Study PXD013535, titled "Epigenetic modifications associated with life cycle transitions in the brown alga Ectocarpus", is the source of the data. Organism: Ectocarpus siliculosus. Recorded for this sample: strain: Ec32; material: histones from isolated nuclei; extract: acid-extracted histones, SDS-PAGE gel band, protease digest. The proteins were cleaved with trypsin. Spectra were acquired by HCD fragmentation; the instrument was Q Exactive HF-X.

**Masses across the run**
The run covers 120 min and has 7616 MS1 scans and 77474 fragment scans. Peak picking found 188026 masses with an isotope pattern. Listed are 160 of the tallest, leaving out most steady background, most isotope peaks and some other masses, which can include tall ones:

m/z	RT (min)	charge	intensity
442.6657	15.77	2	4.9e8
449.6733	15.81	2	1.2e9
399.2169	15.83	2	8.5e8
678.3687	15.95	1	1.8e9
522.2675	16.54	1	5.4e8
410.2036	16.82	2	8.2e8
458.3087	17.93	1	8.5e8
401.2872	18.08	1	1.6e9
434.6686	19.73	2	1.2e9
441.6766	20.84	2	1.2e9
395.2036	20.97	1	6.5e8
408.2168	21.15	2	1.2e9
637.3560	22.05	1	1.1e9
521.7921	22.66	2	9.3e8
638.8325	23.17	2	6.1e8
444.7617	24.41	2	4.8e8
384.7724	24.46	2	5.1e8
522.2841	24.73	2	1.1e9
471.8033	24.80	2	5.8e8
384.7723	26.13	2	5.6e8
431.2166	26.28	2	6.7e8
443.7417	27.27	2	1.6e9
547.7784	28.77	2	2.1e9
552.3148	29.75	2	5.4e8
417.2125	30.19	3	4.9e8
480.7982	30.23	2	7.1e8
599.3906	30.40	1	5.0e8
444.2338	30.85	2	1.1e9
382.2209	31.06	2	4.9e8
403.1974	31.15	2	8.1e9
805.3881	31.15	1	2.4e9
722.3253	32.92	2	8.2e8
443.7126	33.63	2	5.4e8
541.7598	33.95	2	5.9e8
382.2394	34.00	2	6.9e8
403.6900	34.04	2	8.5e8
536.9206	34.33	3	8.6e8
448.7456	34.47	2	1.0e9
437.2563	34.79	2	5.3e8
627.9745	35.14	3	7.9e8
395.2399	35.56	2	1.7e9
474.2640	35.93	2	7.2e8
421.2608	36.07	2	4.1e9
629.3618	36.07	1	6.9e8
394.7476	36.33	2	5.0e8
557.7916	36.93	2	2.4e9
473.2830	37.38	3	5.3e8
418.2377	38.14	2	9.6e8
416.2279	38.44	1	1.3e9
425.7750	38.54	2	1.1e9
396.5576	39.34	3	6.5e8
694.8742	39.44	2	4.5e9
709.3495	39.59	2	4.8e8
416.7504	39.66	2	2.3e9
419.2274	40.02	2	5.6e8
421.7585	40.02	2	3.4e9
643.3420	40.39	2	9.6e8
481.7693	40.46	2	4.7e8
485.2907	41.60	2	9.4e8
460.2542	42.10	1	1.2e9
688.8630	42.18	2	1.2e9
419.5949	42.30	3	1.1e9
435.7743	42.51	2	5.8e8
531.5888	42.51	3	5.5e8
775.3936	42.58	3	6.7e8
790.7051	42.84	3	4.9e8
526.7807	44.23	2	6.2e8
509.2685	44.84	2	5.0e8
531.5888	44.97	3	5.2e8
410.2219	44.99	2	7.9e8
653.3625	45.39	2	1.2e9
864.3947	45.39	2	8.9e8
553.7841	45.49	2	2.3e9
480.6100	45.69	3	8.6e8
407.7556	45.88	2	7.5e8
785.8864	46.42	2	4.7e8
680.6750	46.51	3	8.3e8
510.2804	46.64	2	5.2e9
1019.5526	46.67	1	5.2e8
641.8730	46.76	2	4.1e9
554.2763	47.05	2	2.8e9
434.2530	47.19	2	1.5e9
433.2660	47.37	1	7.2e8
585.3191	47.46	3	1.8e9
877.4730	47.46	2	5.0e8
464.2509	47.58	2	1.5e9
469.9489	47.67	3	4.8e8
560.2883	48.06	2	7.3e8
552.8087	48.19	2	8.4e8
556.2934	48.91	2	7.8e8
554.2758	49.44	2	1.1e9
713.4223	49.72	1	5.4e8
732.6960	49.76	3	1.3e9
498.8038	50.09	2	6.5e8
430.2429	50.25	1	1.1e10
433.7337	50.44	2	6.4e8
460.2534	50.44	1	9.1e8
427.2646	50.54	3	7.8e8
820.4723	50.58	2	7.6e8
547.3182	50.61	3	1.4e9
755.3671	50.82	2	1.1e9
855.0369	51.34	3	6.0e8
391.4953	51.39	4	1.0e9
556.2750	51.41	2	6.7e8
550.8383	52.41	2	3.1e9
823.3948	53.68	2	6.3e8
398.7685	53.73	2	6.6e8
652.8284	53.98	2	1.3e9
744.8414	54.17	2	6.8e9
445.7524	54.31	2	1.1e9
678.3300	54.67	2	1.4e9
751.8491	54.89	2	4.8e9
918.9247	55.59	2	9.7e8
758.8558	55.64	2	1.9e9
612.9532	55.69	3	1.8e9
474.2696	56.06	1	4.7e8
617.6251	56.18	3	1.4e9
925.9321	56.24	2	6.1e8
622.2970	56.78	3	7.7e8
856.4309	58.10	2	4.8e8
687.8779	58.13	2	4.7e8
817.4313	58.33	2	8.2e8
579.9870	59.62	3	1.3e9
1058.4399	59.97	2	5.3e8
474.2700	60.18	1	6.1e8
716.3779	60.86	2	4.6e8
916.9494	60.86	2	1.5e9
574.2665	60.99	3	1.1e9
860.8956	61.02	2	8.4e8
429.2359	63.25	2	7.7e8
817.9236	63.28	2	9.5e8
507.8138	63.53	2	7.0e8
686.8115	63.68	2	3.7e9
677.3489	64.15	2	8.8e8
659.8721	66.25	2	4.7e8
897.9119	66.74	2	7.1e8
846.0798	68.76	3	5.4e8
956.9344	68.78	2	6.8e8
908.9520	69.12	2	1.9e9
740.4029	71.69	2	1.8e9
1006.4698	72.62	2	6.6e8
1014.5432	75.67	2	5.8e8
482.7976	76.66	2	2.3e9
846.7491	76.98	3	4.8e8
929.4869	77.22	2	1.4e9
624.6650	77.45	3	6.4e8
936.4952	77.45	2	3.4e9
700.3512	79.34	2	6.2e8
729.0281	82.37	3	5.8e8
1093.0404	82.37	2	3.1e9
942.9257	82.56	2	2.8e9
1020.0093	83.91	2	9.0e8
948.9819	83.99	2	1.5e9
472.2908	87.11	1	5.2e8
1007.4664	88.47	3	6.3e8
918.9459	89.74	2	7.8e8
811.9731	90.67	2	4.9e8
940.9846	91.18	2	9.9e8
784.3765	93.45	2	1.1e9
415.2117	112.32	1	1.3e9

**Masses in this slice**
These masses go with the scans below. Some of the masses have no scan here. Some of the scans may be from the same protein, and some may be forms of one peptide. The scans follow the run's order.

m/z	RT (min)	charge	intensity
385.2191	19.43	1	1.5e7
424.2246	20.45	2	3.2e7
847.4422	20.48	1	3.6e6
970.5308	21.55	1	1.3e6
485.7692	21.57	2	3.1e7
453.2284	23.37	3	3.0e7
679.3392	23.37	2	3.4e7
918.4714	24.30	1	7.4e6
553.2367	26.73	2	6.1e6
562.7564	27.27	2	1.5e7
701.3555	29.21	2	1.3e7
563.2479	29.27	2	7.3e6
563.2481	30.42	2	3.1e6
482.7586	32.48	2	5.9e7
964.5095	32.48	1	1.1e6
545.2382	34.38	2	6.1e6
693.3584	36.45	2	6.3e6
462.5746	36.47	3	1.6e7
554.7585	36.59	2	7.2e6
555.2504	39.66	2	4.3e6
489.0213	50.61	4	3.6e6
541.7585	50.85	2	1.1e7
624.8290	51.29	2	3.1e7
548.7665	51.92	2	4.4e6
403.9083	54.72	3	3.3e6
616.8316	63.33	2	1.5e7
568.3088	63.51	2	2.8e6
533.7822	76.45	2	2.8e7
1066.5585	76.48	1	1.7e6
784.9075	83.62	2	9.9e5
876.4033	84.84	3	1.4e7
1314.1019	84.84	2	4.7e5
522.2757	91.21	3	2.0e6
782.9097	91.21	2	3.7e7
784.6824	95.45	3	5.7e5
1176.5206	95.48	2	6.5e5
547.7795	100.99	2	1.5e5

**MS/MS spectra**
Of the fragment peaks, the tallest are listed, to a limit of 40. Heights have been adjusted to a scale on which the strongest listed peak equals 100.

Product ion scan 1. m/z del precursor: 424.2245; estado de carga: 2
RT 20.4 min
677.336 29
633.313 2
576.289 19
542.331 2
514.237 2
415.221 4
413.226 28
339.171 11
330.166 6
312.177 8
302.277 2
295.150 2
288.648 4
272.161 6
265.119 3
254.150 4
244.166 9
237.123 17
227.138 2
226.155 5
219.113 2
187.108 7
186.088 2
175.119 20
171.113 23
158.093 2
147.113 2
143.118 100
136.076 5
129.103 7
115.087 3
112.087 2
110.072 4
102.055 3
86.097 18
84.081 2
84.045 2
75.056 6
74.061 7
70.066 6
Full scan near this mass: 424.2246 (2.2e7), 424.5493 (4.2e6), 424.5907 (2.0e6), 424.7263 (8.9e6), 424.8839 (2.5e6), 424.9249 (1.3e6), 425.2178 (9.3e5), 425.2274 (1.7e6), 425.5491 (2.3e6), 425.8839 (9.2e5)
Labelled peaks: {"175.119": "y1 +R", "312.177": "y2 +H", "413.226": "y3 +T", "576.289": "y4 +Y", "288.648": "y4^2", "677.336": "y5 +T", "339.171": "y5^2", "171.113": "b2 +GI", "272.161": "b3 +T", "158.093": "y1-17", "295.150": "y2-17", "330.166": "y5-18^2", "254.150": "b3-18", "143.118": "a2", "244.166": "a3", "415.221": "parent-18^2", "237.123": "internal TY-28", "265.119": "internal TY", "74.061": "immonium T", "86.097": "immonium L/I", "110.072": "immonium H", "112.087": "immonium R-17", "136.076": "immonium Y"}
Top hit: GITYTHR
Conf.: high
Runners-up: none
Protein: Isocitrate dehydrogenase [NADP] (Esi_0048_0101, D7G2Q2)

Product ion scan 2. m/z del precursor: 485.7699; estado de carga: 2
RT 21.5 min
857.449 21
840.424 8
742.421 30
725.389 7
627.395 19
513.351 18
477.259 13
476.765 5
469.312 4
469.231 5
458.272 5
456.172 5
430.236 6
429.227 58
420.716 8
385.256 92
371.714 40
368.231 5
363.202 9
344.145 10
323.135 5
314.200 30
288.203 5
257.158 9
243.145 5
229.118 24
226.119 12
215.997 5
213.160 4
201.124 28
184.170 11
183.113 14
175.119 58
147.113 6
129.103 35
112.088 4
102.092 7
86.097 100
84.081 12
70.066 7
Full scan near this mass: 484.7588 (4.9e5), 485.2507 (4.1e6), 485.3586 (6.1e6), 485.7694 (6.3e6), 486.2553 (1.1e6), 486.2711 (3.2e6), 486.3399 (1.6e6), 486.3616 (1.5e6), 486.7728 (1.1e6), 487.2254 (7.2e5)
Labelled peaks: {"175.119": "y1 +R", "288.203": "y2 +L", "385.256": "y3 +P", "513.351": "y4 +K", "627.395": "y5 +N", "314.200": "y5^2", "742.421": "y6 +D", "371.714": "y6^2", "857.449": "y7 +D", "429.227": "y7^2", "229.118": "b2 +LD", "344.145": "b3 +D", "368.231": "y3-17", "725.389": "y6-17", "363.202": "y6-17^2", "840.424": "y7-17", "420.716": "y7-17^2", "201.124": "a2", "476.765": "parent-18^2", "477.259": "parent-17^2", "243.145": "internal NK", "70.066": "immonium P", "84.081": "immonium K-17", "86.097": "immonium L/I", "112.088": "immonium R-17"}
Top hit: LDDNKPLR
Conf.: high
Runners-up: none
Protein: Isocitrate dehydrogenase [NADP] (Esi_0048_0101, D7G2Q2)

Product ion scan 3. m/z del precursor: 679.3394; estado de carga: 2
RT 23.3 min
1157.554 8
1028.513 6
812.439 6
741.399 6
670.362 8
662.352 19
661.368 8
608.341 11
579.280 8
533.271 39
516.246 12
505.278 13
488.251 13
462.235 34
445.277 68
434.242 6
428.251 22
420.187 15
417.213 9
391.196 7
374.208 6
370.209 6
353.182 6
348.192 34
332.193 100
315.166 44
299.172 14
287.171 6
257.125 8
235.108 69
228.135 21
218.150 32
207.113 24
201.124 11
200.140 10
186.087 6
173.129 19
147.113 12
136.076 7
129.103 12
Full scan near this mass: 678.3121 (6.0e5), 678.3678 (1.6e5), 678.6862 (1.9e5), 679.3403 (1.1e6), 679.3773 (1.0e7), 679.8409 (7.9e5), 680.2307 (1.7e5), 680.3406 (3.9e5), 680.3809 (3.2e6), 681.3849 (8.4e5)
Labelled peaks: {"670.362": "y6", "741.399": "y7 +A", "812.439": "y8 +A", "1028.513": "y10 +SE", "1157.554": "y11 +E", "579.280": "y11^2", "201.124": "b2 +TV", "462.235": "y9-18^2", "173.129": "a2"}
Top hit: TVESEAAHGTVTR
Conf.: fairly high
Runners-up: none
Protein: Isocitrate dehydrogenase [NADP] (Esi_0048_0101, D7G2Q2)

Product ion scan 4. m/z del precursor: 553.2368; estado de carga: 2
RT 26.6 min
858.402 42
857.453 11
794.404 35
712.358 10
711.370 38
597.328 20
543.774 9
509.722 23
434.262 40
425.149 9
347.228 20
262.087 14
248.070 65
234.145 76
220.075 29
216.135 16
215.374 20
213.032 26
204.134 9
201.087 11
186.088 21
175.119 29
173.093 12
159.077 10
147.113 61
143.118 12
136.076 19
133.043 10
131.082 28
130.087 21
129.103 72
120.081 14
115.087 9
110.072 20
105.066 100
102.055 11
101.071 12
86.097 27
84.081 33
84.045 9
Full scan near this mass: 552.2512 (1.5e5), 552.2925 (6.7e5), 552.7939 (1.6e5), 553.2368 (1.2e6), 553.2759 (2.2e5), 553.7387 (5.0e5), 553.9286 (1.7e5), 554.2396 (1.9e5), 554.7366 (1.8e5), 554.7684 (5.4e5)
Labelled peaks: {"147.113": "y1 +K", "234.145": "y2 +S", "347.228": "y3 +L", "434.262": "y4 +S", "597.328": "y5 +Y", "711.370": "y6 +N", "858.402": "y7 +M(+15.99)", "509.722": "y8^2 +C(+57.02)", "248.070": "b2 +SC(+57.02)", "129.103": "y1-18", "130.087": "y1-17", "216.135": "y2-18", "794.404": "y7-64", "220.075": "a2", "262.087": "internal M(+15.99)N", "425.149": "internal M(+15.99)NY", "84.081": "immonium K-17", "86.097": "immonium L/I", "133.043": "immonium C(cam)", "136.076": "immonium Y"}
Top hit: SC(+57.02)M(+15.99)NYSLSK
Conf.: high
Runners-up: none
Protein: Isocitrate dehydrogenase [NADP] (Esi_0048_0101, D7G2Q2)

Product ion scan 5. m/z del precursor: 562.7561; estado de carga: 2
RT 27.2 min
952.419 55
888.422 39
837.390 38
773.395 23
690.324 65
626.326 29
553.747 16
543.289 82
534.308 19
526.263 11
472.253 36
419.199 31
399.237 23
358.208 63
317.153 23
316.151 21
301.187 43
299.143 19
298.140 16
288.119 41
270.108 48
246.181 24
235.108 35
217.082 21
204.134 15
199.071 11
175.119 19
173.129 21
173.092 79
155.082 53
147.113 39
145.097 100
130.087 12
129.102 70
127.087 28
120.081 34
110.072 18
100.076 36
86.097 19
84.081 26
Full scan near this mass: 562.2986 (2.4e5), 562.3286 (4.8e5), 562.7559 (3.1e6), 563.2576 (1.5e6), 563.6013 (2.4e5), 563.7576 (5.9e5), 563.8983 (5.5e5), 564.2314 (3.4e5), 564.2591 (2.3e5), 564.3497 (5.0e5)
Labelled peaks: {"147.113": "y1 +K", "204.134": "y2 +G", "301.187": "y3 +P", "358.208": "y4 +G", "472.253": "y5 +N", "543.289": "y6 +A", "690.324": "y7 +M(+15.99)", "837.390": "y8 +F", "419.199": "y8^2", "952.419": "y9 +D", "173.092": "b2 +AT", "288.119": "b3 +D", "129.102": "y1-18", "130.087": "y1-17", "526.263": "y6-17", "626.326": "y7-64", "773.395": "y8-64", "888.422": "y9-64", "155.082": "b2-18", "270.108": "b3-18", "145.097": "a2", "553.747": "parent-18^2", "199.071": "internal TD-18", "217.082": "internal TD", "84.081": "immonium K-17", "120.081": "immonium F"}
Top hit: ATDFM(+15.99)ANGPGK
Conf.: high
Runners-up: none
Protein: Isocitrate dehydrogenase [NADP] (Esi_0048_0101, D7G2Q2)

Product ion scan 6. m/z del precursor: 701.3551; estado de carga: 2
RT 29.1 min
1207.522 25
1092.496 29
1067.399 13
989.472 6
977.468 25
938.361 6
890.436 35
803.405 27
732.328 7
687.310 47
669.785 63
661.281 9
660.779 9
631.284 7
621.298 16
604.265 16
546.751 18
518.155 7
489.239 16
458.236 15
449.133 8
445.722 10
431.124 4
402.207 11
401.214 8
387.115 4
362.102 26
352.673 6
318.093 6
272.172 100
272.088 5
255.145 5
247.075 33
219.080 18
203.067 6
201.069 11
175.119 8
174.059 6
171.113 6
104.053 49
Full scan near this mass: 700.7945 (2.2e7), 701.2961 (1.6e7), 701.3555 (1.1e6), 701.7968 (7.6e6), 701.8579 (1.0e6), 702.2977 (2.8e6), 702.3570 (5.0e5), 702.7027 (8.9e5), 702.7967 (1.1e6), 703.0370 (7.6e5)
Labelled peaks: {"989.472": "y9", "171.113": "b2 +AV", "104.053": "immonium M"}
Top hit: AVIETVEAGHM(+15.99)TK
Conf.: low
Runners-up: QQRWPGSSNSVR (very low)
More than one sequence is compatible with the scan.
Protein: Isocitrate dehydrogenase [NADP] (Esi_0048_0101, D7G2Q2), if the peptide is right

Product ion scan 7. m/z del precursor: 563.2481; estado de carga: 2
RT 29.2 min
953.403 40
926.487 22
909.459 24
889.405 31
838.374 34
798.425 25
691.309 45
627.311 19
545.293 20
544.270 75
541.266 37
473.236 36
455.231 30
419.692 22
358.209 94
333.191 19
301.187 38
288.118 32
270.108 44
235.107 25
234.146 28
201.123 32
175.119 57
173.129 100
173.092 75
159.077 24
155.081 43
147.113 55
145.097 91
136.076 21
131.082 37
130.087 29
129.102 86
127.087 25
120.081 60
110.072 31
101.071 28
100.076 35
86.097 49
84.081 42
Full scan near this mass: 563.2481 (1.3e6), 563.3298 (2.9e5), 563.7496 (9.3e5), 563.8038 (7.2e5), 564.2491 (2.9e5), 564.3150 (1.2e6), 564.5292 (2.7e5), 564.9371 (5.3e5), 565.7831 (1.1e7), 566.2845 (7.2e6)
Compared with scan 5, this peptide measures about 0.98 Da heavier. Shared peaks include that scan's b2, b3, y1, y3 and y4. Moved by the same mass, divided by the ion's charge: that scan's y5 to 473.236, y6 to 544.270, y7 to 691.309, y8 to 838.374, y8^2 to 419.692.
Labelled peaks: {"147.113": "y1 +K", "301.187": "y3 +PG", "358.209": "y4 +G", "473.236": "y5 +N(+0.98)", "544.270": "y6 +A", "691.309": "y7 +M(+15.99)", "838.374": "y8 +F", "419.692": "y8^2", "953.403": "y9 +D", "173.092": "b2 +AT", "288.118": "b3 +D", "129.102": "y1-18", "130.087": "y1-17", "627.311": "y7-64", "889.405": "y9-64", "155.081": "b2-18", "270.108": "b3-18", "145.097": "a2", "84.081": "immonium K-17", "120.081": "immonium F"}
Top hit: ATDFM(+15.99)AN(+0.98)GPGK
Conf.: high
Runners-up: none
Protein: Isocitrate dehydrogenase [NADP] (Esi_0048_0101, D7G2Q2)

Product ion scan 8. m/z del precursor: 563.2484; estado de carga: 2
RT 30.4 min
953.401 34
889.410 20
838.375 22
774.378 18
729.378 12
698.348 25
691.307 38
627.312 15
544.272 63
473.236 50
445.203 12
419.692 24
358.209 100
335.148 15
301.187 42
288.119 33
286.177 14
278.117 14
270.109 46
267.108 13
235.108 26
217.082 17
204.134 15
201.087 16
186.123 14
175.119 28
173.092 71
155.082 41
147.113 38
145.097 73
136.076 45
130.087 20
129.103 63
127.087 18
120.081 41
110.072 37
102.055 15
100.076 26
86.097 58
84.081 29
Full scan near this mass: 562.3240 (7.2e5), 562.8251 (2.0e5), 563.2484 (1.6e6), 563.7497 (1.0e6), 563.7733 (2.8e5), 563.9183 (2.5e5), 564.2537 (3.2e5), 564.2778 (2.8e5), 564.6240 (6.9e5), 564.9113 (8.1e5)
Same precursor as scan 7. Shared peaks include that scan's y3, y4, y5, y6, y7, y8, y8^2 and y9.
Labelled peaks: {"147.113": "y1 +K", "204.134": "y2 +G", "301.187": "y3 +P", "358.209": "y4 +G", "473.236": "y5 +N(+0.98)", "544.272": "y6 +A", "691.307": "y7 +M(+15.99)", "838.375": "y8 +F", "419.692": "y8^2", "953.401": "y9 +D", "173.092": "b2 +AT", "288.119": "b3 +D", "129.103": "y1-18", "130.087": "y1-17", "186.123": "y2-18", "627.312": "y7-64", "774.378": "y8-64", "889.410": "y9-64", "155.082": "b2-18", "270.109": "b3-18", "145.097": "a2", "217.082": "internal TD", "84.081": "immonium K-17", "120.081": "immonium F"}
Top hit: ATDFM(+15.99)AN(+0.98)GPGK
Conf.: high
Runners-up: none
Protein: Isocitrate dehydrogenase [NADP] (Esi_0048_0101, D7G2Q2)

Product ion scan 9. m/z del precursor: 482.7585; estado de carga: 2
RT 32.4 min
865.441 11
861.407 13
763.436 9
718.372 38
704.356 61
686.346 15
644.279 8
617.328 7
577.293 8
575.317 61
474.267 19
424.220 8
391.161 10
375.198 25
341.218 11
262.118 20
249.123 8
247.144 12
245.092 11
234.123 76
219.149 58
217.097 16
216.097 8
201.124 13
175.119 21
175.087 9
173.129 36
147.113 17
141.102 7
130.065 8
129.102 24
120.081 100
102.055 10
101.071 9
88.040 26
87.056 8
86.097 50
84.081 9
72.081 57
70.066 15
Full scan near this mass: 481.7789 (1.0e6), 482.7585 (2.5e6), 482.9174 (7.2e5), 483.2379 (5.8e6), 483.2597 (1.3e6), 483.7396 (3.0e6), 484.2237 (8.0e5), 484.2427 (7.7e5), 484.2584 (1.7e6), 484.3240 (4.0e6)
Labelled peaks: {"147.113": "y1 +K", "617.328": "y5", "718.372": "y6 +T", "865.441": "y7 +F", "247.144": "b2 +VF", "129.102": "y1-18", "424.220": "y7-18^2", "219.149": "a2", "72.081": "immonium V", "84.081": "immonium K-17", "86.097": "immonium L/I", "87.056": "immonium N", "102.055": "immonium E", "120.081": "immonium F"}
Top hit: VFTNNLEK
Conf.: high
Runners-up: none
Protein: Isocitrate dehydrogenase [NADP] (Esi_0048_0101, D7G2Q2)

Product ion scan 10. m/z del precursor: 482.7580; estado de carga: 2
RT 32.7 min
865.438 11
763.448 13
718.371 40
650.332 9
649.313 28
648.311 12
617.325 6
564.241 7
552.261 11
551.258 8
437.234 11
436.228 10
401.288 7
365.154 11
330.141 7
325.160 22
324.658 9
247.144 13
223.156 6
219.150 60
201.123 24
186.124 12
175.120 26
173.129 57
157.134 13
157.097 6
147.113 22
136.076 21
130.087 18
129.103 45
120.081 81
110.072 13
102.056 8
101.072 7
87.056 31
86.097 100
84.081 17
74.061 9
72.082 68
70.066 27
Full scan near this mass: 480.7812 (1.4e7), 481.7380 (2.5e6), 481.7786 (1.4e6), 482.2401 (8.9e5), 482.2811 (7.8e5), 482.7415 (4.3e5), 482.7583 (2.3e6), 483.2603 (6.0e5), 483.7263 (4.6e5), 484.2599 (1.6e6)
The same precursor as scan 9 and at about the same time. The peaks in common include scan 9's b2, y1, y5, y6 and y7.
Labelled peaks: {"147.113": "y1 +K", "617.325": "y5", "718.371": "y6 +T", "865.438": "y7 +F", "247.144": "b2 +VF", "129.103": "y1-18", "130.087": "y1-17", "219.150": "a2", "330.141": "internal TNN", "72.082": "immonium V", "74.061": "immonium T", "84.081": "immonium K-17", "86.097": "immonium L/I", "87.056": "immonium N", "102.056": "immonium E", "120.081": "immonium F"}
Top hit: VFTNNLEK
Conf.: high
Runners-up: none
Protein: Isocitrate dehydrogenase [NADP] (Esi_0048_0101, D7G2Q2)

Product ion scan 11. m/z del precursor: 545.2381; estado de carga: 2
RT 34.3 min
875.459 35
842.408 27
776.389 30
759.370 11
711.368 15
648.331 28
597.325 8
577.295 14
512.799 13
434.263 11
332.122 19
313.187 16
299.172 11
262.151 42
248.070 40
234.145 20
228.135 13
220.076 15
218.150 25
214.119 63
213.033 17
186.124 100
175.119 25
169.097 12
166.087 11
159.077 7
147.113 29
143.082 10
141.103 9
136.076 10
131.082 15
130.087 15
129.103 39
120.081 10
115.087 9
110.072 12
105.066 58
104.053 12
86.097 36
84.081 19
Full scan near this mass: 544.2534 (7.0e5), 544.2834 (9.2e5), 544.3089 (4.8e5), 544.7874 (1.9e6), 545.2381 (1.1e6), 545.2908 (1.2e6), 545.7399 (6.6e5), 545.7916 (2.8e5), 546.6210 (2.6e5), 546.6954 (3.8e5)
Relative to scan 4, this peptide measures about 16.00 Da lighter. Recurring here: that scan's b2, y1, y2, y4, y5 and y6. Shifted by that mass: scan 4's y7 to 842.408.
Labelled peaks: {"147.113": "y1 +K", "234.145": "y2 +S", "434.263": "y4 +SL", "597.325": "y5 +Y", "711.368": "y6 +N", "842.408": "y7 +M", "248.070": "b2 +SC(+57.02)", "129.103": "y1-18", "130.087": "y1-17", "220.076": "a2", "84.081": "immonium K-17", "86.097": "immonium L/I", "104.053": "immonium M", "136.076": "immonium Y"}
Top hit: SC(+57.02)MNYSLSK
Conf.: high
Runners-up: none
Protein: Isocitrate dehydrogenase [NADP] (Esi_0048_0101, D7G2Q2)

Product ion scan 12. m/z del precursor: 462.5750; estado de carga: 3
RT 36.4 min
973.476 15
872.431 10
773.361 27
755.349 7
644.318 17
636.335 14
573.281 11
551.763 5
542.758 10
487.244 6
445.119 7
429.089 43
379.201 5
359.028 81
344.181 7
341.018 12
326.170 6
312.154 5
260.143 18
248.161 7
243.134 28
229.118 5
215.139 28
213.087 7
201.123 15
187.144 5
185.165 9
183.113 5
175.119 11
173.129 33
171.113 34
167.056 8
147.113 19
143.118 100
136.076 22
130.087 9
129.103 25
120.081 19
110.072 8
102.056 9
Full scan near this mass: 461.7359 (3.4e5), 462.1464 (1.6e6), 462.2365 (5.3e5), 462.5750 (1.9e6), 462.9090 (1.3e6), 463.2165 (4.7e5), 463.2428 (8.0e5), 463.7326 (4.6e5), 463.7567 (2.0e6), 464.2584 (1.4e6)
Labelled peaks: {"147.113": "y1 +K", "248.161": "y2 +T", "379.201": "y3 +M", "573.281": "y5 +GH", "644.318": "y6 +A", "773.361": "y7 +E", "872.431": "y8 +V", "973.476": "y9 +T", "487.244": "y9^2", "551.763": "y10^2 +E", "171.113": "b2 +AV", "129.103": "y1-18", "130.087": "y1-17", "755.349": "y7-18", "542.758": "y10-18^2", "143.118": "a2", "173.129": "internal TV-28", "183.113": "internal TV-18", "201.123": "internal TV", "215.139": "internal IE-28", "229.118": "internal VE", "243.134": "internal IE", "326.170": "internal IET-18", "344.181": "internal IET", "102.056": "immonium E", "110.072": "immonium H"}
Top hit: AVIETVEAGHMTK
Conf.: high
Runners-up: none
Protein: Isocitrate dehydrogenase [NADP] (Esi_0048_0101, D7G2Q2)

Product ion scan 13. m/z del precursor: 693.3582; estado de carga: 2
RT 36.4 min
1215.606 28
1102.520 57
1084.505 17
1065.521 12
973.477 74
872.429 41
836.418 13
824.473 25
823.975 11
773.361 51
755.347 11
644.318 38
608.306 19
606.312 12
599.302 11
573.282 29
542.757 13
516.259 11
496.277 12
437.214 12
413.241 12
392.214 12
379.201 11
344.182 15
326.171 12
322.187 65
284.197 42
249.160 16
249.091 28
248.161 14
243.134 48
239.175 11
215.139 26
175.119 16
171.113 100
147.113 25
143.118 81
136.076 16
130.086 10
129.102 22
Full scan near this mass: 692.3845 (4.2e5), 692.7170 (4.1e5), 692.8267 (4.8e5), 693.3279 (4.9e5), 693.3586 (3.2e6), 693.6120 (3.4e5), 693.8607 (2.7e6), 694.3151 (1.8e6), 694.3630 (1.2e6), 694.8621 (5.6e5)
Same neutral mass as scan 12, in a different charge state and at about the same time. The peaks in common include that scan's y1, y2, y3, y5, y6, y7, y8 and y9.
Labelled peaks: {"147.113": "y1 +K", "248.161": "y2 +T", "379.201": "y3 +M", "516.259": "y4 +H", "573.282": "y5 +G", "644.318": "y6 +A", "773.361": "y7 +E", "872.429": "y8 +V", "973.477": "y9 +T", "1102.520": "y10 +E", "1215.606": "y11 +I", "608.306": "y11^2", "171.113": "b2 +AV", "284.197": "b3 +I", "413.241": "b4 +E", "129.102": "y1-18", "130.086": "y1-17", "755.347": "y7-18", "1084.505": "y10-18", "542.757": "y10-18^2", "599.302": "y11-18^2", "496.277": "b5-18", "143.118": "a2", "215.139": "internal IE-28", "243.134": "internal IE", "326.171": "internal IET-18", "344.182": "internal IET"}
Top hit: AVIETVEAGHMTK
Conf.: high
Runners-up: none
Protein: Isocitrate dehydrogenase [NADP] (Esi_0048_0101, D7G2Q2)

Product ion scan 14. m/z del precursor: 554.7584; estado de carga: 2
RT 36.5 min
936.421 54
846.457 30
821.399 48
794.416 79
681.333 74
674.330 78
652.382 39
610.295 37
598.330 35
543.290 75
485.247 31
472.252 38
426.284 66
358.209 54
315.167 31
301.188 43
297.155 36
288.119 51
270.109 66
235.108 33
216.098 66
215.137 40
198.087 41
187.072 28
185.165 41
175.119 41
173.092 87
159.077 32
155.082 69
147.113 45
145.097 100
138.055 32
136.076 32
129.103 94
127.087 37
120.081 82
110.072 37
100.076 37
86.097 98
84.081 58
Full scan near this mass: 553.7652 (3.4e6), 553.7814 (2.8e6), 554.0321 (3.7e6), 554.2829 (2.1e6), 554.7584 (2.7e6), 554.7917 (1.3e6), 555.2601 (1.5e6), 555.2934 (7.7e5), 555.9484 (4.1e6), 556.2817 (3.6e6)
Against scan 5, this peptide measures about 16.00 Da lighter. Shared peaks include that scan's b2, b3, y1, y3, y4, y5 and y6. Shifted by that mass: that scan's y7 to 674.330, y8 to 821.399, y9 to 936.421.
Labelled peaks: {"147.113": "y1 +K", "301.188": "y3 +PG", "358.209": "y4 +G", "472.252": "y5 +N", "543.290": "y6 +A", "674.330": "y7 +M", "821.399": "y8 +F", "936.421": "y9 +D", "173.092": "b2 +AT", "288.119": "b3 +D", "129.103": "y1-18", "155.082": "b2-18", "270.109": "b3-18", "145.097": "a2", "84.081": "immonium K-17", "120.081": "immonium F"}
Top hit: ATDFMANGPGK
Conf.: high
Runners-up: none
Protein: Isocitrate dehydrogenase [NADP] (Esi_0048_0101, D7G2Q2)

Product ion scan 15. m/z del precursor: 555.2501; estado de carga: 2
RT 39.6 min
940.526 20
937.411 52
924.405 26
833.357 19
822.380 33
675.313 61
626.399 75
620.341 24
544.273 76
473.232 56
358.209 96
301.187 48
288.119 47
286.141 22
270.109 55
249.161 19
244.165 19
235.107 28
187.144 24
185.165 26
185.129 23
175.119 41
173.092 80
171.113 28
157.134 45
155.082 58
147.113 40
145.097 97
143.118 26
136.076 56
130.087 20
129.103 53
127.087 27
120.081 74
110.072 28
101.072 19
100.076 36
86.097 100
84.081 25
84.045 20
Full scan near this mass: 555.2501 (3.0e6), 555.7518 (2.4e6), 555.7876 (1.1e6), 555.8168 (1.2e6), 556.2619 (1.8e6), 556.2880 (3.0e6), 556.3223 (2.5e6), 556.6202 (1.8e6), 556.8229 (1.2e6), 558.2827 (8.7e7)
Compared with scan 14, the neutral mass is about 0.98 Da heavier. The peaks in common include that scan's b2, b3, y1, y3 and y4. Moved by the same mass: that scan's y5 to 473.232, y6 to 544.273, y7 to 675.313, y8 to 822.380, y9 to 937.411.
Labelled peaks: {"147.113": "y1 +K", "301.187": "y3 +PG", "358.209": "y4 +G", "473.232": "y5 +N(+0.98)", "544.273": "y6 +A", "675.313": "y7 +M", "822.380": "y8 +F", "937.411": "y9 +D", "173.092": "b2 +AT", "288.119": "b3 +D", "129.103": "y1-18", "130.087": "y1-17", "155.082": "b2-18", "270.109": "b3-18", "145.097": "a2", "84.081": "immonium K-17", "120.081": "immonium F"}
Top hit: ATDFMAN(+0.98)GPGK
Conf.: high
Runners-up: none
Protein: Isocitrate dehydrogenase [NADP] (Esi_0048_0101, D7G2Q2)

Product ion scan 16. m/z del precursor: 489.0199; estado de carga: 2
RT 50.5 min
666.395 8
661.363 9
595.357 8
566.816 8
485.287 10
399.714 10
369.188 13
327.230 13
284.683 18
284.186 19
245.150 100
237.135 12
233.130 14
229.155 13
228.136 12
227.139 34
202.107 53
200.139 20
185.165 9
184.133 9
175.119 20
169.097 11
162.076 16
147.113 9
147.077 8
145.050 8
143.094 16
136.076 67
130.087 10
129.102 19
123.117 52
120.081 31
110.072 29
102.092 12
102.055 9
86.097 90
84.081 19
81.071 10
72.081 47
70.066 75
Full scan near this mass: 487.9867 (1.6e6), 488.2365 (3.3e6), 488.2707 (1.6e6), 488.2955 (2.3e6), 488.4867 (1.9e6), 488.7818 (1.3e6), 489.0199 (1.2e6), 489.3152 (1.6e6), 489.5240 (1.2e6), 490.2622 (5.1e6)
Labelled peaks: -
Top hit: unassigned

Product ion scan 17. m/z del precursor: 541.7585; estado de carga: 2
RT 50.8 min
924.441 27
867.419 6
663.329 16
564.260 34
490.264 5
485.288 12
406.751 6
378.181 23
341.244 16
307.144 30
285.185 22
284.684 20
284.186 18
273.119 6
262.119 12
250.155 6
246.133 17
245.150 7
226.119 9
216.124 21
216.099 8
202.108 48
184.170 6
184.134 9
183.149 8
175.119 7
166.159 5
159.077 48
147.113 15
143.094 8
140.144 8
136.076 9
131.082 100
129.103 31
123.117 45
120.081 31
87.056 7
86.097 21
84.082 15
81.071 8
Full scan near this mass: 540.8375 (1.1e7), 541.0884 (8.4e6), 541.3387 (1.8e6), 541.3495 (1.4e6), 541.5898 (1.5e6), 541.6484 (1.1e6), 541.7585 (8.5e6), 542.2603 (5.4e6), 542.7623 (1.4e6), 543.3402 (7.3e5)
Labelled peaks: {"147.113": "y1 +K", "307.144": "y2 +C(+57.02)", "378.181": "y3 +A", "564.260": "y4 +W", "663.329": "y5 +V", "867.419": "y7 +GF", "924.441": "y8 +G", "159.077": "b2 +SA", "216.099": "b3 +G", "273.119": "b4 +G", "129.103": "y1-18", "131.082": "a2", "262.119": "internal GGF", "84.082": "immonium K-17", "120.081": "immonium F"}
Top hit: SAGGFVWAC(+57.02)K
Conf.: high
Runners-up: none
Protein: Isocitrate dehydrogenase [NADP] (Esi_0048_0101, D7G2Q2)

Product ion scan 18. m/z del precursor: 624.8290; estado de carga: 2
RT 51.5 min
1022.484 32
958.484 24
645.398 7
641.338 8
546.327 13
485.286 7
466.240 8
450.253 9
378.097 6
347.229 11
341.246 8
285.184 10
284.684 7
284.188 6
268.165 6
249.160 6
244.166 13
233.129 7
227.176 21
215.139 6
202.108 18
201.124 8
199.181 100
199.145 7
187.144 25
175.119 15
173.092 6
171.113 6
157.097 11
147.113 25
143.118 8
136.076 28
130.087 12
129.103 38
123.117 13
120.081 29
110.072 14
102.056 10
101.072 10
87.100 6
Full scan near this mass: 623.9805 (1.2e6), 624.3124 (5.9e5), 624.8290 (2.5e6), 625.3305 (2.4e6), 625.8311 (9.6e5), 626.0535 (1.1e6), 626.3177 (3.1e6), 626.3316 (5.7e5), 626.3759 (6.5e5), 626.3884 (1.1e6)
Labelled peaks: {"147.113": "y1 +K", "347.229": "y3 +SL", "546.327": "y5 +AQ", "645.398": "y6 +V", "1022.484": "y9 +DDM(+15.99)", "227.176": "b2 +LI", "129.103": "y1-18", "130.087": "y1-17", "958.484": "y9-64", "199.181": "a2", "378.097": "internal DDM(+15.99)", "101.072": "immonium Q"}
Top hit: LIDDM(+15.99)VAQSLK
Conf.: high
Runners-up: none
Protein: Isocitrate dehydrogenase [NADP] (Esi_0048_0101, D7G2Q2)

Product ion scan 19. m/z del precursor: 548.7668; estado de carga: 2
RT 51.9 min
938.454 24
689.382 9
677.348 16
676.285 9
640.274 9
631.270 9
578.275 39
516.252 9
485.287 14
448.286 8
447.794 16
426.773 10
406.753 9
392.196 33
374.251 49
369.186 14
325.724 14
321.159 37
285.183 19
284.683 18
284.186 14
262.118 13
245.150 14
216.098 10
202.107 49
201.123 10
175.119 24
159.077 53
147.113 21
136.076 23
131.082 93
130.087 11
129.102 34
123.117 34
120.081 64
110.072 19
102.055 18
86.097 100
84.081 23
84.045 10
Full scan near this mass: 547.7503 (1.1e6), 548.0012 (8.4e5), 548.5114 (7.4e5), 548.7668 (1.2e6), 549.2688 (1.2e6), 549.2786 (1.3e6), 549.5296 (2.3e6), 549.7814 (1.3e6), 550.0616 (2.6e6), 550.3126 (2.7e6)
Against scan 17, the neutral mass is about 14.02 Da heavier. Recurring here: that scan's b2, b3 and y1. Shifted by that mass: that scan's y2 to 321.159, y3 to 392.196, y4 to 578.275, y5 to 677.348, y8 to 938.454.
Labelled peaks: {"147.113": "y1 +K", "321.159": "y2 +C(+71.04)", "392.196": "y3 +A", "578.275": "y4 +W", "677.348": "y5 +V", "938.454": "y8 +GGF", "159.077": "b2 +SA", "216.098": "b3 +G", "129.102": "y1-18", "130.087": "y1-17", "131.082": "a2", "262.118": "internal GGF", "84.081": "immonium K-17", "120.081": "immonium F"}
Top hit: SAGGFVWAC(+71.04)K
Conf.: fairly high
Runners-up: none
Protein: Isocitrate dehydrogenase [NADP] (Esi_0048_0101, D7G2Q2)

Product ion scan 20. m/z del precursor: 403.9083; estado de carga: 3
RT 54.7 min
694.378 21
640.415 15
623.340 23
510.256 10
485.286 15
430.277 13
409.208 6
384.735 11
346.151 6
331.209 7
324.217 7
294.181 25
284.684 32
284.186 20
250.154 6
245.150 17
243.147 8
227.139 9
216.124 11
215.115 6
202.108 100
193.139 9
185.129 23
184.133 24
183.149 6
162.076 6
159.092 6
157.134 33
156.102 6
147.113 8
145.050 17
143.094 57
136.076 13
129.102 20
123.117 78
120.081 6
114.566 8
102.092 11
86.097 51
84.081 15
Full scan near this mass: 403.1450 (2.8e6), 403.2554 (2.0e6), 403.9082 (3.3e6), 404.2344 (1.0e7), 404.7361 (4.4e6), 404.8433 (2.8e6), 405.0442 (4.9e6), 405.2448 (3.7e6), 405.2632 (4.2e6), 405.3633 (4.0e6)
Labelled peaks: {"331.209": "y3 +VGR", "430.277": "y4 +V", "640.415": "y6 +PI", "215.115": "y2-17", "84.081": "immonium K-17", "86.097": "immonium L/I", "159.092": "immonium W"}
Top hit: PGWTKPIVVGR
Conf.: medium
Runners-up: none
Protein: Isocitrate dehydrogenase [NADP] (Esi_0048_0101, D7G2Q2), if the peptide is right

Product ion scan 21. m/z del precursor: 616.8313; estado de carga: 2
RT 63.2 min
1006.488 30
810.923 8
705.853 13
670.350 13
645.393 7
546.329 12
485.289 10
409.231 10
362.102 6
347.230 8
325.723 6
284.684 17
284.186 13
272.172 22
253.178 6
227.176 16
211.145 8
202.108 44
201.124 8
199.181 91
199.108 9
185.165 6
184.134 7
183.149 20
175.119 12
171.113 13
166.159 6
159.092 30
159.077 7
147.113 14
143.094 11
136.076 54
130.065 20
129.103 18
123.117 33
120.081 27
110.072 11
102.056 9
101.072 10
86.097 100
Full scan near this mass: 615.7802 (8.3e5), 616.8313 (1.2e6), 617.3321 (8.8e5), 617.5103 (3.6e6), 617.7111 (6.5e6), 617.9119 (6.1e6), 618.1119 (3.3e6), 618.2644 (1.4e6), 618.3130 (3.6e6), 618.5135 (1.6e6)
Against scan 18, this peptide measures about 16.00 Da lighter. Recurring here: scan 18's b2, y1, y3, y5 and y6. Shifted by that mass: scan 18's y9 to 1006.488.
Labelled peaks: {"147.113": "y1 +K", "347.230": "y3 +SL", "546.329": "y5 +AQ", "645.393": "y6 +V", "1006.488": "y9 +DDM", "227.176": "b2 +LI", "129.103": "y1-18", "199.181": "a2", "362.102": "internal DDM", "86.097": "immonium L/I", "101.072": "immonium Q"}
Top hit: LIDDMVAQSLK
Conf.: high
Runners-up: none
Protein: Isocitrate dehydrogenase [NADP] (Esi_0048_0101, D7G2Q2)

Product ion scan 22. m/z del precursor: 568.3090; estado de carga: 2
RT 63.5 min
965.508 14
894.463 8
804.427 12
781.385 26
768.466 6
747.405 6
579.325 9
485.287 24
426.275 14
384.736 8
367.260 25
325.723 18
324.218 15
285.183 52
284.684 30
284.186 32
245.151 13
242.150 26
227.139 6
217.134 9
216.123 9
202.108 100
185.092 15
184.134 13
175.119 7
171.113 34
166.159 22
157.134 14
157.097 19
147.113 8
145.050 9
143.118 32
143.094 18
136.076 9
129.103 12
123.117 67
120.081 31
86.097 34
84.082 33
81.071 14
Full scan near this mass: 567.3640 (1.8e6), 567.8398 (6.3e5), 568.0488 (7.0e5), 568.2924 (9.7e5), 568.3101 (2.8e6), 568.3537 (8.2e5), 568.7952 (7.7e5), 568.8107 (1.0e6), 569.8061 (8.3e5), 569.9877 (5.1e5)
Labelled peaks: {"175.119": "y1 +R", "579.325": "y5", "781.385": "y7 +SD", "894.463": "y8 +I", "965.508": "y9 +A", "171.113": "b2 +AV", "242.150": "b3 +A", "143.118": "a2", "86.097": "immonium L/I", "120.081": "immonium F"}
Top hit: AVAISDSLFGR
Conf.: high
Runners-up: none
Protein: Uncharacterized protein (Esi_0194_0025, D7FPM7)

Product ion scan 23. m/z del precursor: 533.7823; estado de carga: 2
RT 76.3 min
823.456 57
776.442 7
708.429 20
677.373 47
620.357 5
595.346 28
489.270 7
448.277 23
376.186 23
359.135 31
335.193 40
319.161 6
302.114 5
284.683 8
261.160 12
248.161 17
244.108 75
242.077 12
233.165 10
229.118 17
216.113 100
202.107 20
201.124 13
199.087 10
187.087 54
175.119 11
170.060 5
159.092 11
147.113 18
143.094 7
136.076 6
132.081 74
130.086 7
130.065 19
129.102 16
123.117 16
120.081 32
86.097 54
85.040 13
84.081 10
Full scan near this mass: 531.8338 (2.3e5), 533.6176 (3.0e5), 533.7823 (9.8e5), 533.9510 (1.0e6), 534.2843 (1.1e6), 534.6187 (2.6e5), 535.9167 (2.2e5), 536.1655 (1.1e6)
Labelled peaks: {"147.113": "y1 +K", "248.161": "y2 +T", "335.193": "y3 +S", "448.277": "y4 +L", "595.346": "y5 +F", "708.429": "y6 +L", "823.456": "y7 +D", "244.108": "b2 +GW", "359.135": "b3 +D", "129.102": "y1-18", "130.086": "y1-17", "216.113": "a2", "201.124": "internal LS", "229.118": "internal DL", "233.165": "internal LF-28", "261.160": "internal LF", "302.114": "internal WD", "376.186": "internal DLF", "489.270": "internal DLFL", "84.081": "immonium K-17", "86.097": "immonium L/I", "120.081": "immonium F", "159.092": "immonium W"}
Top hit: GWDLFLSTK
Conf.: high
Runners-up: none
Protein: Isocitrate dehydrogenase [NADP] (Esi_0048_0101, D7G2Q2)

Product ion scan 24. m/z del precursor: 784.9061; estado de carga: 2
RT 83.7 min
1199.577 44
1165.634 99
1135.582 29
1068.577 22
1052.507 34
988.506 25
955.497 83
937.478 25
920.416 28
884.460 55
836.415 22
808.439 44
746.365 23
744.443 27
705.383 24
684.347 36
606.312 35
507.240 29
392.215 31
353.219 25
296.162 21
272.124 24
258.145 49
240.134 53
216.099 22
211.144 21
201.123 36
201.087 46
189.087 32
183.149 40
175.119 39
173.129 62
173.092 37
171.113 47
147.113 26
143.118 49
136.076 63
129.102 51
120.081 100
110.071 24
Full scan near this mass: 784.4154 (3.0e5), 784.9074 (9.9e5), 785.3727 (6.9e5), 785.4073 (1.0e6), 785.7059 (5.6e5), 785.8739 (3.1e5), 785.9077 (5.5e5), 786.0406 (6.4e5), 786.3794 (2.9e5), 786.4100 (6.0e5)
Labelled peaks: {"175.119": "y1 +R", "684.347": "y5", "884.460": "y7 +SI", "955.497": "y8 +A", "1068.577": "y9 +I", "1165.634": "y10 +P", "189.087": "b2 +TS", "937.478": "y8-18", "272.124": "b3-18", "120.081": "immonium F"}
Top hit: TSTNPIASIFAW(+3.99)TR
Conf.: fairly high
Runners-up: none
Protein: Isocitrate dehydrogenase [NADP] (Esi_0048_0101, D7G2Q2)

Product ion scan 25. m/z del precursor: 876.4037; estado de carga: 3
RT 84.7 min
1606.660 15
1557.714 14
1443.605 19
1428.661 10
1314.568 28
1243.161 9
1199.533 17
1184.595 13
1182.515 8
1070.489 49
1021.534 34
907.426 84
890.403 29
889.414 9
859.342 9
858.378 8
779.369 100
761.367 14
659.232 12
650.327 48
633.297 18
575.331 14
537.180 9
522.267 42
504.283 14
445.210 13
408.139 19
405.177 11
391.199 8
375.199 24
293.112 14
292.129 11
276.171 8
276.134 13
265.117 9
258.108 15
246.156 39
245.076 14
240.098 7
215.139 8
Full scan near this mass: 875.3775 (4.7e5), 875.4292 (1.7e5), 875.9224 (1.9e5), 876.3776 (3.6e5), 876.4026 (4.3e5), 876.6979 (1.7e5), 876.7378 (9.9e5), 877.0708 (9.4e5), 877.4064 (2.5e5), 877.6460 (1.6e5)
Labelled peaks: {"246.156": "y2 +AR", "375.199": "y3 +E", "522.267": "y4 +F", "650.327": "y5 +Q", "779.369": "y6 +E", "907.426": "y7 +Q", "1070.489": "y8 +Y", "1199.533": "y9 +E", "1314.568": "y10 +D", "1443.605": "y11 +E", "1606.660": "y12 +Y", "276.171": "b2 +FK", "391.199": "b3 +D", "504.283": "b4 +I", "1021.534": "b8", "1184.595": "b9 +Y", "1428.661": "b11 +ED", "1557.714": "b12 +E", "633.297": "y5-17", "889.414": "y7-18", "890.403": "y7-17", "445.210": "y7-18^2", "1182.515": "y9-17", "240.098": "internal QE-18", "245.076": "internal ED", "258.108": "internal QE", "265.117": "internal YE-28", "276.134": "internal FQ", "292.129": "internal YQ", "293.112": "internal YE", "405.177": "internal FQE", "408.139": "internal YED", "537.180": "internal YEDE"}
Top hit: FKDIFQEIYEDEYQEQFEAR
Conf.: high
Runners-up: none
Protein: Isocitrate dehydrogenase [NADP] (Esi_0048_0101, D7G2Q2)

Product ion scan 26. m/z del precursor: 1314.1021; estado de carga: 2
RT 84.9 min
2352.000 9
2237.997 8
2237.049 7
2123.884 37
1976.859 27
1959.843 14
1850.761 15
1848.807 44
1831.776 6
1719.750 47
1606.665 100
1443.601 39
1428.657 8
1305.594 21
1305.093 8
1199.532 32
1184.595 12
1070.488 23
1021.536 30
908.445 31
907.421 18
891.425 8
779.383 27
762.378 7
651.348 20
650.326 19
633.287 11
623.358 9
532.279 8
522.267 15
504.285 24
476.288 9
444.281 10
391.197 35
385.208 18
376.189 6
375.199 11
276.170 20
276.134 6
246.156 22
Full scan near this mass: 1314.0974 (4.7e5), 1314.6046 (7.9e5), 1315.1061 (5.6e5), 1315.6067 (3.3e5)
Same neutral mass as scan 25, in a different charge state and at about the same time. The peaks in common include that scan's y3, y4, y5, y7, y8, y9, y11 and y12.
Labelled peaks: {"246.156": "y2 +AR", "375.199": "y3 +E", "522.267": "y4 +F", "650.326": "y5 +Q", "907.421": "y7 +QE", "1070.488": "y8 +Y", "1199.532": "y9 +E", "1443.601": "y11 +ED", "1606.665": "y12 +Y", "1719.750": "y13 +I", "1976.859": "y15 +QE", "2352.000": "y18 +DIF", "276.170": "b2 +FK", "391.197": "b3 +D", "504.285": "b4 +I", "651.348": "b5 +F", "908.445": "b7 +QE", "1021.536": "b8 +I", "1184.595": "b9 +Y", "1428.657": "b11 +ED", "1848.807": "b14 +EYQ", "762.378": "b6-17", "891.425": "b7-17", "1959.843": "b15-18", "476.288": "a4", "623.358": "a5", "1305.093": "parent-18^2", "1305.594": "parent-17^2", "276.134": "internal FQ", "376.189": "internal DIF"}
Top hit: FKDIFQEIYEDEYQEQFEAR
Conf.: high
Runners-up: none
Protein: Isocitrate dehydrogenase [NADP] (Esi_0048_0101, D7G2Q2)

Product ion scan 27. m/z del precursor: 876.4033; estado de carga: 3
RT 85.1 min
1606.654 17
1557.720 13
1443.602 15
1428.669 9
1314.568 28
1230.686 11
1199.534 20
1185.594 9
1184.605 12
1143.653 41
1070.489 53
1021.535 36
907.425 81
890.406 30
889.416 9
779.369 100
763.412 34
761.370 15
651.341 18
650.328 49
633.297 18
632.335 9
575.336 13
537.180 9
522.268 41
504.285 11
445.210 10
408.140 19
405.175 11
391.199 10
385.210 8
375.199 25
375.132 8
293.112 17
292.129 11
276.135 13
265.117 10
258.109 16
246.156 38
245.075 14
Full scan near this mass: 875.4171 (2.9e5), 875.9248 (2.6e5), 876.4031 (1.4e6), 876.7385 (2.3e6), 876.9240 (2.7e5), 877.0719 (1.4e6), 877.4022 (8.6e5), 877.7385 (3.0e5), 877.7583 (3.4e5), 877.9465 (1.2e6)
Same precursor as scan 25 and at about the same time. Shared peaks include scan 25's y5, y6, y7, y8, y9, y10, y11 and y12.
Labelled peaks: {"246.156": "y2 +AR", "375.199": "y3 +E", "522.268": "y4 +F", "650.328": "y5 +Q", "779.369": "y6 +E", "907.425": "y7 +Q", "1070.489": "y8 +Y", "1199.534": "y9 +E", "1314.568": "y10 +D", "1443.602": "y11 +E", "1606.654": "y12 +Y", "391.199": "b3 +FKD", "504.285": "b4 +I", "1021.535": "b8", "1184.605": "b9 +Y", "1428.669": "b11 +ED", "1557.720": "b12 +E", "633.297": "y5-17", "889.416": "y7-18", "890.406": "y7-17", "445.210": "y7-18^2", "245.075": "internal ED", "258.109": "internal QE", "265.117": "internal YE-28", "276.135": "internal FQ", "292.129": "internal YQ", "293.112": "internal YE", "405.175": "internal FQE", "408.140": "internal YED", "537.180": "internal YEDE"}
Top hit: FKDIFQEIYEDEYQEQFEAR
Conf.: high
Runners-up: none
Protein: Isocitrate dehydrogenase [NADP] (Esi_0048_0101, D7G2Q2)

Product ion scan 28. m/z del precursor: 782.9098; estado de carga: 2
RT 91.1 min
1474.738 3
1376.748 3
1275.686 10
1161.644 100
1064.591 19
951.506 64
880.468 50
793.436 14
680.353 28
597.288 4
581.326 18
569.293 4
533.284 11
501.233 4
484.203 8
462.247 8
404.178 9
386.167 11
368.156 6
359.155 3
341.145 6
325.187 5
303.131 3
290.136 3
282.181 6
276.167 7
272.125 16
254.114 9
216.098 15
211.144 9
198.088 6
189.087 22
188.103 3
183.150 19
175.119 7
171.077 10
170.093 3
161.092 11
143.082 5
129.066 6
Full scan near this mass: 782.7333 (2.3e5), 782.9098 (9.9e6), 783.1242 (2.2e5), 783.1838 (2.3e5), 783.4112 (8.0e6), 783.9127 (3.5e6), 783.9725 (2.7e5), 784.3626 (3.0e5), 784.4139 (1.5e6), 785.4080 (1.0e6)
Against scan 24, this peptide measures about 3.99 Da lighter. Recurring here: scan 24's b2 and y1. Shifted by that mass: that scan's y5 to 680.353, y7 to 880.468, y8 to 951.506, y9 to 1064.591, y10 to 1161.644.
Labelled peaks: {"175.119": "y1 +R", "276.167": "y2 +T", "462.247": "y3 +W", "533.284": "y4 +A", "680.353": "y5 +F", "793.436": "y6 +I", "880.468": "y7 +S", "951.506": "y8 +A", "1064.591": "y9 +I", "1161.644": "y10 +P", "581.326": "y10^2", "1275.686": "y11 +N", "189.087": "b2 +TS", "290.136": "b3 +T", "404.178": "b4 +N", "501.233": "b5 +P", "171.077": "b2-18", "272.125": "b3-18", "386.167": "b4-18", "484.203": "b5-17", "597.288": "b6-17", "161.092": "a2", "183.150": "internal PI-28", "188.103": "internal TN-28", "198.088": "internal TN-18", "211.144": "internal PI", "216.098": "internal TN", "282.181": "internal PIA", "303.131": "internal STN", "325.187": "internal NPI"}
Top hit: TSTNPIASIFAWTR
Conf.: high
Runners-up: none
Protein: Isocitrate dehydrogenase [NADP] (Esi_0048_0101, D7G2Q2)

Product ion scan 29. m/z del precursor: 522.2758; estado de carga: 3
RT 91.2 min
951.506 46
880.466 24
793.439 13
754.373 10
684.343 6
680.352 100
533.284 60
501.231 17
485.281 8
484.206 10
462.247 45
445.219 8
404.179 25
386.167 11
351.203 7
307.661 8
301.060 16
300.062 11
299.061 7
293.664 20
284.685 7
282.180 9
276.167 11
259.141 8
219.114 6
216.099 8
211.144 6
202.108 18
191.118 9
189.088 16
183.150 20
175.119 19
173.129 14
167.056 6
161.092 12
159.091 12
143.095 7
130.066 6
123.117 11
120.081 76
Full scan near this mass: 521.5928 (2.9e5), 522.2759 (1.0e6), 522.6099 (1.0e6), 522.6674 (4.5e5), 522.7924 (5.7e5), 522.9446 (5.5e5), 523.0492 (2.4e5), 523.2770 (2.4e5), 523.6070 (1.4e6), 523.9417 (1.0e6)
The same neutral mass as scan 28, at another charge and at about the same time. Recurring here: that scan's y1, y2, y3, y4, y5, y6, y7 and y8.
Labelled peaks: {"175.119": "y1 +R", "276.167": "y2 +T", "462.247": "y3 +W", "533.284": "y4 +A", "680.352": "y5 +F", "793.439": "y6 +I", "880.466": "y7 +S", "951.506": "y8 +A", "189.088": "b2 +TS", "404.179": "b4 +TN", "501.231": "b5 +P", "259.141": "y2-17", "445.219": "y3-17", "386.167": "b4-18", "484.206": "b5-17", "754.373": "b8-18", "161.092": "a2", "183.150": "internal PI-28", "191.118": "internal FA-28", "211.144": "internal PI", "216.099": "internal TN", "219.114": "internal FA", "282.180": "internal PIA", "120.081": "immonium F", "159.091": "immonium W"}
Top hit: TSTNPIASIFAWTR
Conf.: high
Runners-up: none
Protein: Isocitrate dehydrogenase [NADP] (Esi_0048_0101, D7G2Q2)

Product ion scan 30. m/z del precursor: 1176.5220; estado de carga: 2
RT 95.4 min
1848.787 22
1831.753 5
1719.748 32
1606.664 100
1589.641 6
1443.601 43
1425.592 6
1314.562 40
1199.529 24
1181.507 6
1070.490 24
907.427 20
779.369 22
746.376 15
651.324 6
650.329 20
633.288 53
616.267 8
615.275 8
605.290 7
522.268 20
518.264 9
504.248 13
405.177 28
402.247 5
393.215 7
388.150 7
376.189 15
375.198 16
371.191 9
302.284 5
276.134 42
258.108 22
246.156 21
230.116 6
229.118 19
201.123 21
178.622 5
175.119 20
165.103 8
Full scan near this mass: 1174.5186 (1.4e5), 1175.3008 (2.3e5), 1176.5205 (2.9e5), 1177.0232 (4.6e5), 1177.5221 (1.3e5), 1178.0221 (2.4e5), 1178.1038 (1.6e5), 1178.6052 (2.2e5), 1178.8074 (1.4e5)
Compared with scan 27, this peptide measures about 275.16 Da lighter. The peaks in common include that scan's y5, y6, y7, y8, y9, y10, y11 and y12. Moved by the same mass: scan 27's b8 to 746.376 (b6 here).
Labelled peaks: {"175.119": "y1 +R", "246.156": "y2 +A", "375.198": "y3 +E", "522.268": "y4 +F", "650.329": "y5 +Q", "779.369": "y6 +E", "907.427": "y7 +Q", "1070.490": "y8 +Y", "1199.529": "y9 +E", "1314.562": "y10 +D", "1443.601": "y11 +E", "1606.664": "y12 +Y", "1719.748": "y13 +I", "1848.787": "y14 +E", "229.118": "b2 +DI", "376.189": "b3 +F", "504.248": "b4 +Q", "633.288": "b5 +E", "746.376": "b6 +I", "1425.592": "y11-18", "1589.641": "y12-17", "1831.753": "y14-17", "615.275": "b5-18", "616.267": "b5-17", "201.123": "a2", "605.290": "a5", "230.116": "internal QE-28", "258.108": "internal QE", "276.134": "internal FQ", "371.191": "internal QEI", "405.177": "internal FQE", "518.264": "internal IFQE"}
Top hit: DIFQEIYEDEYQEQFEAR
Conf.: high
Runners-up: none
Protein: Isocitrate dehydrogenase [NADP] (Esi_0048_0101, D7G2Q2)

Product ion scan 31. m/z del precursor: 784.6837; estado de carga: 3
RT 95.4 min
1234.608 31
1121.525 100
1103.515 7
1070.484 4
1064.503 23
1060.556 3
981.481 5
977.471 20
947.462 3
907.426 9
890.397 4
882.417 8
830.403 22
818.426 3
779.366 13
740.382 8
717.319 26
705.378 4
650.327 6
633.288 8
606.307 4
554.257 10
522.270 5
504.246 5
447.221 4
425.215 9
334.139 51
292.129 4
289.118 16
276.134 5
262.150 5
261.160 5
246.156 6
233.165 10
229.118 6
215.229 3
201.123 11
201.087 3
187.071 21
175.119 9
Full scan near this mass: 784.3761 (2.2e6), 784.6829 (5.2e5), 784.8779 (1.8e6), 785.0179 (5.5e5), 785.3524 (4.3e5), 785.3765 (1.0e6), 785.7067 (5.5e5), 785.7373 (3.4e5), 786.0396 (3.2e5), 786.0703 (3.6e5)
The same neutral mass as scan 30, at another charge and at about the same time. Shared peaks include that scan's b5, y1, y2, y4, y5, y6, y7 and y8.
Labelled peaks: {"175.119": "y1 +R", "246.156": "y2 +A", "522.270": "y4 +FE", "650.327": "y5 +Q", "779.366": "y6 +E", "907.426": "y7 +Q", "1070.484": "y8 +Y", "229.118": "b2 +DI", "504.246": "b4 +FQ", "633.288": "b5 +E", "890.397": "y7-17", "201.123": "a2"}
Top hit: DIFQEIYEDEYQEQFEAR
Conf.: high
Runners-up: none
Protein: Isocitrate dehydrogenase [NADP] (Esi_0048_0101, D7G2Q2)
Further peaks fit a co-eluting peptide: DAFLGSFLYEYSR [z=2] - b2 187.071, y2 262.150, b3 334.139, y3 425.215, b4 447.221, y4 554.257, y5 717.319, y6 830.403, y7 977.471, y8 1064.503, y9 1121.525, y10 1234.608

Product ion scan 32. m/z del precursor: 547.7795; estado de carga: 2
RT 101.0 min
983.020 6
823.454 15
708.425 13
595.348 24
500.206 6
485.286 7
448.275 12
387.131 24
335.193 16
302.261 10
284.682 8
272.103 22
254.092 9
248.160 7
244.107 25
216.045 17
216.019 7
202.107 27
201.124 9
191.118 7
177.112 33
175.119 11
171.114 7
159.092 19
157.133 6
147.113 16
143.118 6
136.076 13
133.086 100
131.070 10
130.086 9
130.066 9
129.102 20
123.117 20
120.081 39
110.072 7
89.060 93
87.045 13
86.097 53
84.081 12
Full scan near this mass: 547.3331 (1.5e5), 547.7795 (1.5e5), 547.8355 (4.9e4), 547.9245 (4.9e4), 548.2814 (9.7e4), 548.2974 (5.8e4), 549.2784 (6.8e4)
Compared with scan 23, the neutral mass is about 27.99 Da heavier. Shared peaks include scan 23's y1, y2, y3, y4, y5, y6 and y7. Moved by the same mass: scan 23's b2 to 272.103, b3 to 387.131.
Labelled peaks: {"147.113": "y1 +K", "248.160": "y2 +T", "335.193": "y3 +S", "448.275": "y4 +L", "595.348": "y5 +F", "708.425": "y6 +L", "823.454": "y7 +D", "272.103": "b2 +(+27.99)-GW", "387.131": "b3 +D", "500.206": "b4 +L", "129.102": "y1-18", "130.086": "y1-17", "254.092": "b2-18", "244.107": "a2", "201.124": "internal LS", "84.081": "immonium K-17", "86.097": "immonium L/I", "120.081": "immonium F", "159.092": "immonium W"}
Top hit: (+27.99)-GWDLFLSTK
Conf.: fairly high
Runners-up: none
Protein: Isocitrate dehydrogenase [NADP] (Esi_0048_0101, D7G2Q2)

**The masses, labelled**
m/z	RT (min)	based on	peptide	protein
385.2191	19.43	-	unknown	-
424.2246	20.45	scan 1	GITYTHR	Isocitrate dehydrogenase [NADP] (D7G2Q2)
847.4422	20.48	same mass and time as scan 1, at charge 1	GITYTHR	Isocitrate dehydrogenase [NADP] (D7G2Q2)
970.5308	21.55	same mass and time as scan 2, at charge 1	LDDNKPLR	Isocitrate dehydrogenase [NADP] (D7G2Q2)
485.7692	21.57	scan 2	LDDNKPLR	Isocitrate dehydrogenase [NADP] (D7G2Q2)
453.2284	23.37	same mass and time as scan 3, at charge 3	TVESEAAHGTVTR	Isocitrate dehydrogenase [NADP] (D7G2Q2)
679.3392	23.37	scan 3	TVESEAAHGTVTR	Isocitrate dehydrogenase [NADP] (D7G2Q2)
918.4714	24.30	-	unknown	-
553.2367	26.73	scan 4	SC(+57.02)M(+15.99)NYSLSK	Isocitrate dehydrogenase [NADP] (D7G2Q2)
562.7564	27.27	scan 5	ATDFM(+15.99)ANGPGK	Isocitrate dehydrogenase [NADP] (D7G2Q2)
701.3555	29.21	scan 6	AVIETVEAGHM(+15.99)TK (uncertain)	Isocitrate dehydrogenase [NADP] (D7G2Q2), if the peptide is right
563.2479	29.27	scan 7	ATDFM(+15.99)AN(+0.98)GPGK	Isocitrate dehydrogenase [NADP] (D7G2Q2)
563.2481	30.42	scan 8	ATDFM(+15.99)AN(+0.98)GPGK	Isocitrate dehydrogenase [NADP] (D7G2Q2)
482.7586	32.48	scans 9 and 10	VFTNNLEK	Isocitrate dehydrogenase [NADP] (D7G2Q2)
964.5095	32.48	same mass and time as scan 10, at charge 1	VFTNNLEK	Isocitrate dehydrogenase [NADP] (D7G2Q2)
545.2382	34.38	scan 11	SC(+57.02)MNYSLSK	Isocitrate dehydrogenase [NADP] (D7G2Q2)
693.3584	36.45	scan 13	AVIETVEAGHMTK	Isocitrate dehydrogenase [NADP] (D7G2Q2)
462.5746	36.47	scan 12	AVIETVEAGHMTK	Isocitrate dehydrogenase [NADP] (D7G2Q2)
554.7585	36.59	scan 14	ATDFMANGPGK	Isocitrate dehydrogenase [NADP] (D7G2Q2)
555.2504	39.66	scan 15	ATDFMAN(+0.98)GPGK	Isocitrate dehydrogenase [NADP] (D7G2Q2)
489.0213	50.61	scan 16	unknown	-
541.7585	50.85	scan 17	SAGGFVWAC(+57.02)K	Isocitrate dehydrogenase [NADP] (D7G2Q2)
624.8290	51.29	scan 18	LIDDM(+15.99)VAQSLK	Isocitrate dehydrogenase [NADP] (D7G2Q2)
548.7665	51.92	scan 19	SAGGFVWAC(+71.04)K	Isocitrate dehydrogenase [NADP] (D7G2Q2)
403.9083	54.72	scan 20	PGWTKPIVVGR (uncertain)	Isocitrate dehydrogenase [NADP] (D7G2Q2), if the peptide is right
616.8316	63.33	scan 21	LIDDMVAQSLK	Isocitrate dehydrogenase [NADP] (D7G2Q2)
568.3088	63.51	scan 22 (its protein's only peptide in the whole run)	AVAISDSLFGR	Uncharacterized protein (D7FPM7) (rests on one peptide)
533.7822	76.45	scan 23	GWDLFLSTK	Isocitrate dehydrogenase [NADP] (D7G2Q2)
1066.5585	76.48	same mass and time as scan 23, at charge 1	GWDLFLSTK	Isocitrate dehydrogenase [NADP] (D7G2Q2)
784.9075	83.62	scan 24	TSTNPIASIFAW(+3.99)TR	Isocitrate dehydrogenase [NADP] (D7G2Q2)
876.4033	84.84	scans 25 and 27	FKDIFQEIYEDEYQEQFEAR	Isocitrate dehydrogenase [NADP] (D7G2Q2)
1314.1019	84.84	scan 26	FKDIFQEIYEDEYQEQFEAR	Isocitrate dehydrogenase [NADP] (D7G2Q2)
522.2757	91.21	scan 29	TSTNPIASIFAWTR	Isocitrate dehydrogenase [NADP] (D7G2Q2)
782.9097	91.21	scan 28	TSTNPIASIFAWTR	Isocitrate dehydrogenase [NADP] (D7G2Q2)
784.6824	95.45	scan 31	DIFQEIYEDEYQEQFEAR	Isocitrate dehydrogenase [NADP] (D7G2Q2)
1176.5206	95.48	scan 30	DIFQEIYEDEYQEQFEAR	Isocitrate dehydrogenase [NADP] (D7G2Q2)
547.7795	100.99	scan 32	(+27.99)-GWDLFLSTK	Isocitrate dehydrogenase [NADP] (D7G2Q2)

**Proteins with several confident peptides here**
- Scans 1, 2, 3, 4, 5, 7, 8, 9, 10, 11, 12, 13, 14, 15, 17, 18, 19, 21, 23, 24, 25, 26, 27, 28, 29, 30, 31 and 32: 13 peptides of Isocitrate dehydrogenase [NADP] (Esi_0048_0101, D7G2Q2). These scans cover residues 183-193, 236-253, 264-311, 343-355, 366-379 and 387-415 of its 452 residues. Scans 6 and 20 may belong here too.